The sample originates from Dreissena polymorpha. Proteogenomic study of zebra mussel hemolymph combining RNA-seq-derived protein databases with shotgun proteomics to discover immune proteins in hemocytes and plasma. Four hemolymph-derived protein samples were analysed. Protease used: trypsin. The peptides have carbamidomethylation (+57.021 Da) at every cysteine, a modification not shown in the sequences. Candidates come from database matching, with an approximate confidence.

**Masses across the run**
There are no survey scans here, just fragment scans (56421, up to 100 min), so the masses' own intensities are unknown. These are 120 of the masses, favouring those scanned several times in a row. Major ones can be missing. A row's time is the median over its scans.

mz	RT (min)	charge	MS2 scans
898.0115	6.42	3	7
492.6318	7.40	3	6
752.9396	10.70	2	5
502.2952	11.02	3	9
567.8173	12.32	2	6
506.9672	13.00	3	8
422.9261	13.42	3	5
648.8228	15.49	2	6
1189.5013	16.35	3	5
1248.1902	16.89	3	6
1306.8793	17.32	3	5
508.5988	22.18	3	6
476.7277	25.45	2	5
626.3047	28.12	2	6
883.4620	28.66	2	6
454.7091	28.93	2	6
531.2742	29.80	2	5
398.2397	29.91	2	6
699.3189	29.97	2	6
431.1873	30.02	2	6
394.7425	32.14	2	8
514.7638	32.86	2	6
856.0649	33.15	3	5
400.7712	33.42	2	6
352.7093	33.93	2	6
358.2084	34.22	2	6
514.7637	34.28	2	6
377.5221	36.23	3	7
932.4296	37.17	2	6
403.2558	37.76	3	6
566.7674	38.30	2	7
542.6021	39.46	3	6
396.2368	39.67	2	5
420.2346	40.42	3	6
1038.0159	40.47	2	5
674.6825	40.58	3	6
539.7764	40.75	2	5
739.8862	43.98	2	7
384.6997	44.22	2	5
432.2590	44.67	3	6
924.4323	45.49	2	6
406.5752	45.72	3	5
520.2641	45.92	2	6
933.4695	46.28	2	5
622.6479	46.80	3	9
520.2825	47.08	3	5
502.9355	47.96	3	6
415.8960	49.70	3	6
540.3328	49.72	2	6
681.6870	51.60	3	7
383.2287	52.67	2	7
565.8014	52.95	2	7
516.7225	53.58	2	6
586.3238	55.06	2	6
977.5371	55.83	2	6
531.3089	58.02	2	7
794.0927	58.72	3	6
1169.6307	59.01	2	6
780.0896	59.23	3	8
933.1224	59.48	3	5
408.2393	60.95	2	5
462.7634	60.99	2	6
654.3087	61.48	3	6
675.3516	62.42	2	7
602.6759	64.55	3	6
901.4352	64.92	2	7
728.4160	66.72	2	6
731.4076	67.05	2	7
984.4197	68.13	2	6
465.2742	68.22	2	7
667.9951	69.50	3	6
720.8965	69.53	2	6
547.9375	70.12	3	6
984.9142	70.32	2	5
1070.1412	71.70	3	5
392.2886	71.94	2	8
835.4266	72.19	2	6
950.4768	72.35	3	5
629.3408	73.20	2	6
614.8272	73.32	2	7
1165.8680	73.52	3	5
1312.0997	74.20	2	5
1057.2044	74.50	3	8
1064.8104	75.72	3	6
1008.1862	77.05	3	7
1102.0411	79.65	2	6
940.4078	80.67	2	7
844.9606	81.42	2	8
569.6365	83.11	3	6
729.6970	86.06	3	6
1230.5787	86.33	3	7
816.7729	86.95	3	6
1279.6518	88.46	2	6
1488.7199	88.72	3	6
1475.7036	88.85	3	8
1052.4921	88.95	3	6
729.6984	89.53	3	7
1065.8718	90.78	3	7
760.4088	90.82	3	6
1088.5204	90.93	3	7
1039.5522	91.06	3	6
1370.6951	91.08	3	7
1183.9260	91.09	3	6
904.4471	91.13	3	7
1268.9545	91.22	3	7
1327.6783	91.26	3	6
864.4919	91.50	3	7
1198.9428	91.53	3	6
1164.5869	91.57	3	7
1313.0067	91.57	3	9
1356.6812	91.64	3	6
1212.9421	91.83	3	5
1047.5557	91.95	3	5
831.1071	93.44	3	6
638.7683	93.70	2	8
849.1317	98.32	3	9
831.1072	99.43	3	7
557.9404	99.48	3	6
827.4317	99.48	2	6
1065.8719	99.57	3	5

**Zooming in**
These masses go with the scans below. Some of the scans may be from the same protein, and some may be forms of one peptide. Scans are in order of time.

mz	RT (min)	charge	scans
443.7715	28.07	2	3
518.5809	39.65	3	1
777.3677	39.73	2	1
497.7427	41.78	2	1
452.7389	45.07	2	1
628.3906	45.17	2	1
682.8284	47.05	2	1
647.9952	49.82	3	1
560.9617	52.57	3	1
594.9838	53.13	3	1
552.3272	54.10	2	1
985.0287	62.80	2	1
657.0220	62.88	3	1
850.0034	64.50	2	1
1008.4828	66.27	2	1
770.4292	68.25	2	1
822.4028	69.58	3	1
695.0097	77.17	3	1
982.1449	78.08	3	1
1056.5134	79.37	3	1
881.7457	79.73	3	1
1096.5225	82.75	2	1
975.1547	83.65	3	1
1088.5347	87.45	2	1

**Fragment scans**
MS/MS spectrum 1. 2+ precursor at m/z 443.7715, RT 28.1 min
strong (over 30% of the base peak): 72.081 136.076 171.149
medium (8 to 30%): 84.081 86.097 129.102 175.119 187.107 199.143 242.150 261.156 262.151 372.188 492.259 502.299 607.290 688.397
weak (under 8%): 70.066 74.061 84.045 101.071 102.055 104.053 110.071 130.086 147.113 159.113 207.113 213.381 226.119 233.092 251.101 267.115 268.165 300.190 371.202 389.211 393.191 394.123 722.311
Peak labels:
147.11  y1 +K
261.16  y2 +N
389.21  y3 +Q
502.30  y4 +I
688.40  y6 +SV
199.14  b2 +VV
129.10  y1-H2O
130.09  y1-NH3
371.20  y3-H2O
372.19  y3-NH3
268.17  b3-H2O
171.15  a2
159.11  int. VS-CO
187.11  int. VS
242.15  int. IQ
300.19  int. SVI
72.08  V immonium
84.05  Q-NH3 immonium
84.08  K-NH3 immonium
86.10  L/I immonium
101.07  Q immonium
Ranking: {"VVSVIQNK": "99%"}
Further peaks fit a co-eluting peptide: YDDVMSR, 2+, precursor 443.19. Ions: y1 175.12, y2 262.15, y3 393.19, b3 394.12, y4 492.26, y5 607.29, y6 722.31

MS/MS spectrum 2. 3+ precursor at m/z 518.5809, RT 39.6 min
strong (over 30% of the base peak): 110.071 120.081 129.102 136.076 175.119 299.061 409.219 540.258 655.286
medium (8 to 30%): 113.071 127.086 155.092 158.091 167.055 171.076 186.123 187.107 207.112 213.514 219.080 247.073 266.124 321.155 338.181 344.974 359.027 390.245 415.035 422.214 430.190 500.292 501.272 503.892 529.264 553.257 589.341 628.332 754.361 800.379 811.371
Peak labels:
175.12  y1 +R
338.18  y2 +Y
409.22  y3 +A
540.26  y4 +M
655.29  y5 +D
754.36  y6 +V
811.37  y7 +G
529.26  b5
628.33  b6 +V
800.38  b8 +DG
158.09  y1-NH3
321.16  y2-NH3
129.10  a2
186.12  int. GK
219.08  int. DM-CO
247.07  int. DM
430.19  int. GKED
136.08  Y immonium
Ranking: {"VGKEDVDGVDMAYR": "99%"}

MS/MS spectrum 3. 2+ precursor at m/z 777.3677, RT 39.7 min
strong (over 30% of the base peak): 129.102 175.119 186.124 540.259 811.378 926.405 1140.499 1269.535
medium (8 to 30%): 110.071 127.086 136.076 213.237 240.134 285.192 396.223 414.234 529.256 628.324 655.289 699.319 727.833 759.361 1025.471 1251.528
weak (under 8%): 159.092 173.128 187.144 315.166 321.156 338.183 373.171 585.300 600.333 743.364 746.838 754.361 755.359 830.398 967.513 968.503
The same neutral mass as scan 2, in a different charge state and at about the same time. The peaks in common include scan 2's b5, b6, y1, y2, y4, y5, y6 and y7.
Peak labels:
175.12  y1 +R
338.18  y2 +Y
540.26  y4 +MA
655.29  y5 +D
754.36  y6 +V
811.38  y7 +G
926.41  y8 +D
1025.47  y9 +V
1140.50  y10 +D
1269.54  y11 +E
699.32  y12²⁺ +K
727.83  y13²⁺ +G
285.19  b3 +VGK
414.23  b4 +E
529.26  b5 +D
628.32  b6 +V
743.36  b7 +D
321.16  y2-NH3
1251.53  y11-H2O
396.22  b4-H2O
129.10  a2
600.33  a6
186.12  int. GK
315.17  int. GKE
373.17  int. KED
136.08  Y immonium
Ranking: {"VGKEDVDGVDMAYR": "99%"}

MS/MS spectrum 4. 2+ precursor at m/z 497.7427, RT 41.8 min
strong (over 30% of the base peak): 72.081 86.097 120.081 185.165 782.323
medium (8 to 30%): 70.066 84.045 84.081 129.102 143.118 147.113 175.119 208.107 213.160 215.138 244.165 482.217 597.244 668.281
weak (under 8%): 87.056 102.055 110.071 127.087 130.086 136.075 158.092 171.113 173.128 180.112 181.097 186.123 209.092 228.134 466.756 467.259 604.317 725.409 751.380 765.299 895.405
Peak labels:
175.12  y1 +R
482.22  y3 +CF
597.24  y4 +D
668.28  y5 +A
782.32  y6 +N
895.41  y7 +L
213.16  b2 +VL
158.09  y1-NH3
765.30  y6-NH3
185.17  a2
228.13  int. LN
72.08  V immonium
86.10  L/I immonium
87.06  N immonium
120.08  F immonium
Ranking: {"VLNADCFR": "99%"}

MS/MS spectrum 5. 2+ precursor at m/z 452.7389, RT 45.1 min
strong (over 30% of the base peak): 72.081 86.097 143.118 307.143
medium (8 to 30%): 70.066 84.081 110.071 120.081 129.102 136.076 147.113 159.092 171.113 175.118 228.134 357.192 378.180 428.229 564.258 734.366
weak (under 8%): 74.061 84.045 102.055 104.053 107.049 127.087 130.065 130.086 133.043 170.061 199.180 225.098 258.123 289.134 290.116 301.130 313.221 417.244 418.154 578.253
Peak labels:
147.11  y1 +K
307.14  y2 +C
378.18  y3 +A
564.26  y4 +W
734.37  y6 +GI
171.11  b2 +AV
228.13  b3 +G
129.10  y1-H2O
130.09  y1-NH3
289.13  y2-H2O
290.12  y2-NH3
143.12  a2
258.12  int. WA
357.19  int. GIW
418.15  int. WAC
428.23  int. GIWA
72.08  V immonium
84.08  K-NH3 immonium
86.10  L/I immonium
133.04  C(cam) immonium
159.09  W immonium
Ranking: {"AVGIWACK": "99%"}

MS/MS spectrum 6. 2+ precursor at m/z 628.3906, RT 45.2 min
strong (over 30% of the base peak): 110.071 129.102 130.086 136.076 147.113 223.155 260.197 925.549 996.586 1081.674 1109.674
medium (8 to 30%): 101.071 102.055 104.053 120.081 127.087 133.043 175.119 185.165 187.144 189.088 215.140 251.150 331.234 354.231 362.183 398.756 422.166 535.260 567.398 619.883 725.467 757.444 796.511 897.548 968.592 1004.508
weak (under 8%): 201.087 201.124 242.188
Peak labels:
147.11  y1 +K
260.20  y2 +L
331.23  y3 +A
567.40  b5
725.47  b7 +TG
796.51  b8 +A
398.76  b8²⁺
925.55  b9 +E
996.59  b10 +A
1109.67  b11 +L
129.10  y1-H2O
130.09  y1-NH3
242.19  y2-H2O
1081.67  y11-H2O
354.23  b7-H2O²⁺
897.55  a9
968.59  a10
619.88  parent-NH3²⁺
187.14  int. IT-CO
201.09  int. AE
215.14  int. IT
102.06  E immonium
Ranking: {"RIIAITGAEALK": "99%"}

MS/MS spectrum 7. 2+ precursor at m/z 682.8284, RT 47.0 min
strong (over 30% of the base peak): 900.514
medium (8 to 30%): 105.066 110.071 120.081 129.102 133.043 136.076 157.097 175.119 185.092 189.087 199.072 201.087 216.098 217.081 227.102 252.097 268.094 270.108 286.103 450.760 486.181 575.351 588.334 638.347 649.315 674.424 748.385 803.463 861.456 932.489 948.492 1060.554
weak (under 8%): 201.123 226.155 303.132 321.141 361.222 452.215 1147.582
Peak labels:
649.32  y6
748.39  y7 +V
948.49  y9 +SL
201.09  b2 +[+42.0106]-AS
129.10  y1-H2O
270.11  b3-H2O
486.18  b5-H2O
Ranking: {"[+42.0106]-ASSESLVTENASK": "90%"}

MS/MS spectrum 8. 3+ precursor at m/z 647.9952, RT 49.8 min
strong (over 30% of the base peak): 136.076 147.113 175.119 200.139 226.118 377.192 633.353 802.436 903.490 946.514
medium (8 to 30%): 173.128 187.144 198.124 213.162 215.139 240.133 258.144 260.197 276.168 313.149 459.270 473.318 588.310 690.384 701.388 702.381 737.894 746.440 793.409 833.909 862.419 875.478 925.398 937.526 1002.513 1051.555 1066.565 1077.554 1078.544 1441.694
Peak labels:
175.12  y1 +R
459.27  y4 +NGL
588.31  y5 +E
701.39  y6 +L
802.44  y7 +T
903.49  y8 +T
925.40  b8
Ranking: {"ESVNHETQITTLENGLR via the M+1 peak": "90%"}

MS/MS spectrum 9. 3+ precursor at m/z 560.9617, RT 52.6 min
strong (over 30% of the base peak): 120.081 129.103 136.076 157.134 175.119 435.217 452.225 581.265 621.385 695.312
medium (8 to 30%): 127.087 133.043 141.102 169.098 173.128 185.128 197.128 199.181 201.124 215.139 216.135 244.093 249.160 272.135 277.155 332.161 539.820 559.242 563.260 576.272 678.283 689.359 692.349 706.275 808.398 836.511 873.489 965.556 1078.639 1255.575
Peak labels:
175.12  y1 +R
452.23  y3 +YN
581.27  y4 +E
695.31  y5 +N
808.40  y6 +I
1255.58  y10
185.13  b2 +LA
873.49  b8
272.14  y2-NH3
563.26  y4-H2O
678.28  y5-NH3
157.13  a2
244.09  int. NE
120.08  F immonium
136.08  Y immonium
Ranking: {"LAIKEGFNINEYNR": "99%"}

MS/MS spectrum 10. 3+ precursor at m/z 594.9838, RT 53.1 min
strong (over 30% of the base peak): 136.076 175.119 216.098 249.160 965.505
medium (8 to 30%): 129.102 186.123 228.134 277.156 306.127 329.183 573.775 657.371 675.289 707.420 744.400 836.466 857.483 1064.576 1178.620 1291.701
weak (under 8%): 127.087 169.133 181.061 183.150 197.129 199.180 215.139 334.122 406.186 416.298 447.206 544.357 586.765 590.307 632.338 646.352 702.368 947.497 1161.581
Peak labels:
175.12  y1 +R
416.30  y3 +LK
544.36  y4 +Q
707.42  y5 +Y
836.47  y6 +E
965.51  y7 +E
1064.58  y8 +V
1178.62  y9 +N
1291.70  y10 +L
646.35  y10²⁺
277.16  b2 +LY
1161.58  y9-NH3
249.16  a2
216.10  int. SQ
228.13  int. LN
329.18  int. SQL
136.08  Y immonium
Ranking: {"LYSQLNVEEYQLKR": "99%"}

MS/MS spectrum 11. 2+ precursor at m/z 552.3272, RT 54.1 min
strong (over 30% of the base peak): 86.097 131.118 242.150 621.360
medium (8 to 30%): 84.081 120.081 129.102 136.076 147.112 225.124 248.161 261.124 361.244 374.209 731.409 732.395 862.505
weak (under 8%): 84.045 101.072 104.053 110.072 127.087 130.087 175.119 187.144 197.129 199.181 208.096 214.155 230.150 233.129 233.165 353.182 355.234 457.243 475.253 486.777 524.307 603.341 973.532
Peak labels:
147.11  y1 +K
248.16  y2 +T
361.24  y3 +L
524.31  y4 +Y
621.36  y5 +P
862.51  y7 +IQ
242.15  b2 +LQ
355.23  b3 +I
129.10  y1-H2O
130.09  y1-NH3
230.15  y2-H2O
731.41  y6-H2O
732.40  y6-NH3
973.53  y8-NH3
486.78  y8-H2O²⁺
225.12  b2-NH3
214.16  a2
233.13  int. PY-CO
261.12  int. PY
374.21  int. PYL
475.25  int. PYLT
84.05  Q-NH3 immonium
84.08  K-NH3 immonium
86.10  L/I immonium
101.07  Q immonium
136.08  Y immonium
Ranking: {"LQIQPYLTK": "99%"}

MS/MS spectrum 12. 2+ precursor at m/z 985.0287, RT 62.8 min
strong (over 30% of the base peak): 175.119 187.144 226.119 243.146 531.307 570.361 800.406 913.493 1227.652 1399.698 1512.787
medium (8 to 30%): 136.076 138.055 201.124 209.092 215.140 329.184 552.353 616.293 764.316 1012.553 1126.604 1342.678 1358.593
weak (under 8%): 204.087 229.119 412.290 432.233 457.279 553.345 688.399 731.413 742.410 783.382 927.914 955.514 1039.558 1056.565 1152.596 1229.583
Peak labels:
175.12  y1 +R
432.23  y3 +AW
531.31  y4 +V
800.41  y7 +PGD
913.49  y8 +L
1012.55  y9 +V
1126.60  y10 +N
1227.65  y11 +T
1342.68  y12 +D
1399.70  y13 +G
1512.79  y14 +L
215.14  b2 +TI
329.18  b3 +N
457.28  b4 +K
570.36  b5 +L
742.41  b7 +GD
1056.57  b10 +TNV
783.38  y7-NH3
552.35  b5-H2O
187.14  a2
243.15  int. NK
Ranking: {"TINKLGDTNVLPGDVAWR": "99%"}

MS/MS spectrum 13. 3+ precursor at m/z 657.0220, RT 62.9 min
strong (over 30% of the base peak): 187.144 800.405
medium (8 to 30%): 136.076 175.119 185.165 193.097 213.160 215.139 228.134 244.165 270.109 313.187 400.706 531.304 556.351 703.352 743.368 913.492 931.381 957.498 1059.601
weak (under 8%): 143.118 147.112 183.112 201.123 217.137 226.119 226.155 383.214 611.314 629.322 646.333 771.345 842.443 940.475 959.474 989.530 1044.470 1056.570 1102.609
The same neutral mass as scan 12, in a different charge state and at about the same time. Shared peaks include scan 12's b2, b10, y1, y4, y7 and y8.
Peak labels:
175.12  y1 +R
531.30  y4 +VAW
646.33  y5 +D
703.35  y6 +G
800.41  y7 +P
400.71  y7²⁺
913.49  y8 +L
215.14  b2 +TI
957.50  b9
1056.57  b10 +V
940.48  b9-NH3
187.14  a2
185.17  int. VL-CO
213.16  int. VL
228.13  int. IN
270.11  int. PGD
Ranking: {"TINKLGDTNVLPGDVAWR": "90%"}

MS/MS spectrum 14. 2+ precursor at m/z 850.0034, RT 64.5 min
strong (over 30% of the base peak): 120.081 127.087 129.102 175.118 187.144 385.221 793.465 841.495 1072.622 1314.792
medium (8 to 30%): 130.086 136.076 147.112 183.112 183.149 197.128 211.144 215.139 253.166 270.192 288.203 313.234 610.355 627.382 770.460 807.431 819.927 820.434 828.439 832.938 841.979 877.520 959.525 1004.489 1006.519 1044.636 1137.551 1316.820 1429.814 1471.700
Peak labels:
627.38  y5
877.52  y7 +HL
1314.79  y11
1429.81  y12 +D
793.47  y13²⁺ +R
270.19  b2 +LR
385.22  b3 +D
959.53  b8
1072.62  b9 +L
610.36  y5-NH3
253.17  b2-NH3
1044.64  a9
841.50  parent-NH3²⁺
183.15  int. PL-CO
211.14  int. PL
Ranking: {"LRDPLQVHLPIREL": "90%"}

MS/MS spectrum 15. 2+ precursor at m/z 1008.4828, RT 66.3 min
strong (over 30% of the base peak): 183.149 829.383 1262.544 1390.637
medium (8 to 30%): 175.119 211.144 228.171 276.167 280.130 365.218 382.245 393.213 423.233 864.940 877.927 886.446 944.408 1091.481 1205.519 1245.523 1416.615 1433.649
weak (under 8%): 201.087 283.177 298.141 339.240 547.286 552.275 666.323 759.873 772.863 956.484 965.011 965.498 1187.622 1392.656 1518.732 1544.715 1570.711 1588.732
Peak labels: -
Ranking: no reliable match

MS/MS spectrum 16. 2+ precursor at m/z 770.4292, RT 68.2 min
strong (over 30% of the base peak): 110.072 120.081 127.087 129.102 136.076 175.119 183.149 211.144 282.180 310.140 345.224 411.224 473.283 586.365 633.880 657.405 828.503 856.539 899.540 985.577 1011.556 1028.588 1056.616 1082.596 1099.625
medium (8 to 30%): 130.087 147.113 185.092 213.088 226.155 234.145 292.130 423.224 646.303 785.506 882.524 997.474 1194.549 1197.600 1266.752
Peak labels: -
Ranking: unassigned

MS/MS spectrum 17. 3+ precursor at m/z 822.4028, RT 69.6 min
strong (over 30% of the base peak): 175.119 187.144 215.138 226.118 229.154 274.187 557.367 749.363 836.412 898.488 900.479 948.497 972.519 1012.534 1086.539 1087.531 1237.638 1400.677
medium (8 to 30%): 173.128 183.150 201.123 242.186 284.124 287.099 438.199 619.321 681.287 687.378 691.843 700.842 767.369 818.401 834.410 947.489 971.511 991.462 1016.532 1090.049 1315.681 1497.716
Peak labels: -
Ranking: none found

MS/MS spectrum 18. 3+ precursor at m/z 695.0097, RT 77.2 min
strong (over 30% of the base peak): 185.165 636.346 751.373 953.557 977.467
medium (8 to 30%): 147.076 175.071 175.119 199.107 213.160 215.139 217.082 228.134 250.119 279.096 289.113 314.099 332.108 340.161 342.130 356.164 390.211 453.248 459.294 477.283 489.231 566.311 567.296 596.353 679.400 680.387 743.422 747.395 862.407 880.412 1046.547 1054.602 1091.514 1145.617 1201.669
Peak labels:
459.29  y4
596.35  y5 +H
743.42  y6 +F
953.56  y8 +PL
477.28  y8²⁺
1054.60  y9 +T
1201.67  y10 +F
175.07  b2 +SS
289.11  b3 +N
147.08  a2
314.10  int. DTD-H2O
332.11  int. DTD
566.31  int. PLFHA
Ranking: {"SSNYDTDVFTPLFHAIQK": "90%"}

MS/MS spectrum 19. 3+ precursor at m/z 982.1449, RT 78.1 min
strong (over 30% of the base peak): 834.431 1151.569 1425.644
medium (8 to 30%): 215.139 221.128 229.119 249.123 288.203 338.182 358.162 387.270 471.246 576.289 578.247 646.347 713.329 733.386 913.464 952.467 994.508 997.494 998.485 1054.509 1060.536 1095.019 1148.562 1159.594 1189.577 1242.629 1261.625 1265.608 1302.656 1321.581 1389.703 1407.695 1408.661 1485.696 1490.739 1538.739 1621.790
Peak labels:
288.20  y2 +LR
913.46  y8
1060.54  y9 +F
1189.58  y10 +E
1302.66  y11 +L
1389.70  y12 +S
1490.74  y13 +T
1621.79  y14 +M
952.47  y18²⁺
1095.02  y21²⁺ +PMG
229.12  b2 +VE
358.16  b3 +E
471.25  b4 +L
Ranking: {"VEELVADPMGPGGAMTSLEFCGGTHLLR": "90%"}

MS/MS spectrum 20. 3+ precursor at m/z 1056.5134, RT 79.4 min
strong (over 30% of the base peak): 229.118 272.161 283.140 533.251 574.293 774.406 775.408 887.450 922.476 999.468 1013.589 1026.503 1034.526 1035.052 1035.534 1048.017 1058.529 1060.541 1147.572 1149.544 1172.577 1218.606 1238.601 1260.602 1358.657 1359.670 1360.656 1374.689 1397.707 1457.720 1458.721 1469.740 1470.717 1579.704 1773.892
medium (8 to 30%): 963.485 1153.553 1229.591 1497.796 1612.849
Peak labels: -
Ranking: no confident match

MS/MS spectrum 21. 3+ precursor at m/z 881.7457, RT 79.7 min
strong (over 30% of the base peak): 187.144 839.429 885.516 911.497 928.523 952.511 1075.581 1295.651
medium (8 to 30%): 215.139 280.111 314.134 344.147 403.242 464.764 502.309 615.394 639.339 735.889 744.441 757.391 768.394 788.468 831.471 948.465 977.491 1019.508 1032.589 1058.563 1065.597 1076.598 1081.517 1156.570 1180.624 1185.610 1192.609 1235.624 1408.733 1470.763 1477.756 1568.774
Peak labels: -
Ranking: none found

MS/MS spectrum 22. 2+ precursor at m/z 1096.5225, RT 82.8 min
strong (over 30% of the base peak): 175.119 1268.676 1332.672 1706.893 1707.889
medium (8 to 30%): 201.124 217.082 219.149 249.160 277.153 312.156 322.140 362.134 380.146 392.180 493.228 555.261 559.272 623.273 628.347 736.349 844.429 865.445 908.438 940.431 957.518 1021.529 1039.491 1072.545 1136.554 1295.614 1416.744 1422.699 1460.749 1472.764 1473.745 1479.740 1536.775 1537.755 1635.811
Peak labels:
623.27  y5
736.35  y6 +L
908.44  y8 +TA
1021.53  y9 +L
1136.55  y10 +D
1332.67  y12 +PV
1479.74  y13 +F
1536.78  y14 +G
277.15  b2 +LY
392.18  b3 +D
493.23  b4 +T
559.27  y5-CH4SO
1072.55  y10-CH4SO
1268.68  y12-CH4SO
1472.76  y14-CH4SO
249.16  a2
312.16  int. PVD
322.14  int. TYG
362.13  int. YDT-H2O
380.15  int. YDT
Ranking: {"LYDTYGFPVDLTALM[+15.9949]AEEK": "99%"}

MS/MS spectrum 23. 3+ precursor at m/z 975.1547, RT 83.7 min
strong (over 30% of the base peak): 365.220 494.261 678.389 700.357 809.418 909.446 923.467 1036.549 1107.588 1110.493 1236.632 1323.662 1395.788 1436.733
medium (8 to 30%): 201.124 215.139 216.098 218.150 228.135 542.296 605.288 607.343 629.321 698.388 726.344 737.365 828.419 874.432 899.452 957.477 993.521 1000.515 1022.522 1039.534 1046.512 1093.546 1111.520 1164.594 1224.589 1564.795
Peak labels:
218.15  y2 +AK
365.22  y3 +F
494.26  y4 +E
607.34  y5 +L
678.39  y6 +A
809.42  y7 +M
923.47  y8 +N
1036.55  y9 +L
1107.59  y10 +A
1236.63  y11 +E
1323.66  y12 +S
1436.73  y13 +L
1564.80  y15 +GA
542.30  b6
629.32  b7 +S
700.36  b8 +A
828.42  b9 +Q
899.45  b10 +A
1000.52  b11 +T
201.12  y2-NH3
1039.53  b12-H2O
216.10  int. NT
228.14  int. LN
Ranking: {"GGGKELSAQATGSNTGALSEALNMALEFAK": "99%"}

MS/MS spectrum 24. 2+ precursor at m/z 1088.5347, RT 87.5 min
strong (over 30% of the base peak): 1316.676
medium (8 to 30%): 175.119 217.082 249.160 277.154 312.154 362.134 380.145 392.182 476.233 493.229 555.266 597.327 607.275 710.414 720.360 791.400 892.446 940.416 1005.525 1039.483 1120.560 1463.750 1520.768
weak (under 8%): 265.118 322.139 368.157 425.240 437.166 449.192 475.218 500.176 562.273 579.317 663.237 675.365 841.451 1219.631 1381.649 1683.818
Against scan 22, the neutral mass is about 15.98 Da lighter. The peaks in common include that scan's b2, b3 and b4. Moved by the same mass: that scan's y6 to 720.36, y8 to 892.45, y10 to 1120.56, y12 to 1316.68, y13 to 1463.75.
Peak labels:
476.23  y4
607.28  y5 +M
720.36  y6 +L
791.40  y7 +A
892.45  y8 +T
1005.53  y9 +L
1120.56  y10 +D
1219.63  y11 +V
1316.68  y12 +P
1463.75  y13 +F
1520.77  y14 +G
1683.82  y15 +Y
277.15  b2 +LY
392.18  b3 +D
493.23  b4 +T
475.22  b4-H2O
249.16  a2
217.08  int. DT
265.12  int. TY
312.15  int. PVD
322.14  int. TYG
362.13  int. YDT-H2O
368.16  int. YGF
380.15  int. YDT
425.24  int. PVDL
437.17  int. DTYG
597.33  int. PVDLTA
Ranking: {"LYDTYGFPVDLTALMAEEK": "99%"}

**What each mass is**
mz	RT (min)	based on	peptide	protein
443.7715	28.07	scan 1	VVSVIQNK	Alanine--tRNA ligase (A0A9D4DV47)
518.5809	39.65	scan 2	VGKEDVDGVDMAYR	Alanine--tRNA ligase (A0A9D4DV47)
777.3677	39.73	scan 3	VGKEDVDGVDMAYR	Alanine--tRNA ligase (A0A9D4DV47)
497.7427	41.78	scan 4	VLNADCFR	Alanine--glyoxylate aminotransferase (A0A9D4KY91)
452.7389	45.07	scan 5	AVGIWACK	60S ribosomal protein L37a (A0A9D4HM58)
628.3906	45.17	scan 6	RIIAITGAEALK	Alanine--tRNA ligase (A0A9D4DV47)
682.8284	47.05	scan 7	[+42.0106]-ASSESLVTENASK	Prefoldin subunit 3 (A0A9D4HVI8)
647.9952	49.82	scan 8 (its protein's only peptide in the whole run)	ESVNHETQITTLENGLR via the M+1 peak	Inactive zinc metalloprotease alpha (A0A9D4FFE8) (rests on one peptide)
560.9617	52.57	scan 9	LAIKEGFNINEYNR	Calcium uniporter protein (A0A9D4RN81)
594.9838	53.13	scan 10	LYSQLNVEEYQLKR	Calcium uniporter protein (A0A9D4RN81)
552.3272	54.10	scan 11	LQIQPYLTK	Calcium uniporter protein (A0A9D4RN81)
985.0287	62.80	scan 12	TINKLGDTNVLPGDVAWR	Alanine--tRNA ligase (A0A9D4DV47)
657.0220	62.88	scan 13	TINKLGDTNVLPGDVAWR	Alanine--tRNA ligase (A0A9D4DV47)
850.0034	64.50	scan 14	LRDPLQVHLPIREL	Calcium uniporter protein (A0A9D4RN81)
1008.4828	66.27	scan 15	no label	-
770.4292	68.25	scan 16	no label	-
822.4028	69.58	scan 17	no label	-
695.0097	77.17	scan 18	SSNYDTDVFTPLFHAIQK	Alanine--tRNA ligase (A0A9D4DV47)
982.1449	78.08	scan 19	VEELVADPMGPGGAMTSLEFCGGTHLLR	Alanine--tRNA ligase (A0A9D4DV47)
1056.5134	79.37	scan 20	no label	-
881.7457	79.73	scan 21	no label	-
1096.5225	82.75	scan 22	LYDTYGFPVDLTALM[+15.9949]AEEK	Alanine--tRNA ligase (A0A9D4DV47)
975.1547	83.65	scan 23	GGGKELSAQATGSNTGALSEALNMALEFAK	Alanine--tRNA ligase (A0A9D4DV47)
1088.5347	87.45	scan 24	LYDTYGFPVDLTALMAEEK	Alanine--tRNA ligase (A0A9D4DV47)

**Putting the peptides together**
- Scans 1, 2, 3, 6, 12, 13, 18, 19, 22, 23 and 24: 8 peptides of Alanine--tRNA ligase (DPMN_169393, A0A9D4DV47). These scans cover residues 87-112, 123-136, 236-272, 540-567, 588-599 and 772-801 of its 805 residues.
- Scans 9, 10, 11 and 14: 4 peptides of Calcium uniporter protein (DPMN_035706, A0A9D4RN81). These scans cover residues 169-182, 195-203, 289-302 and 317-330 of its 330 residues.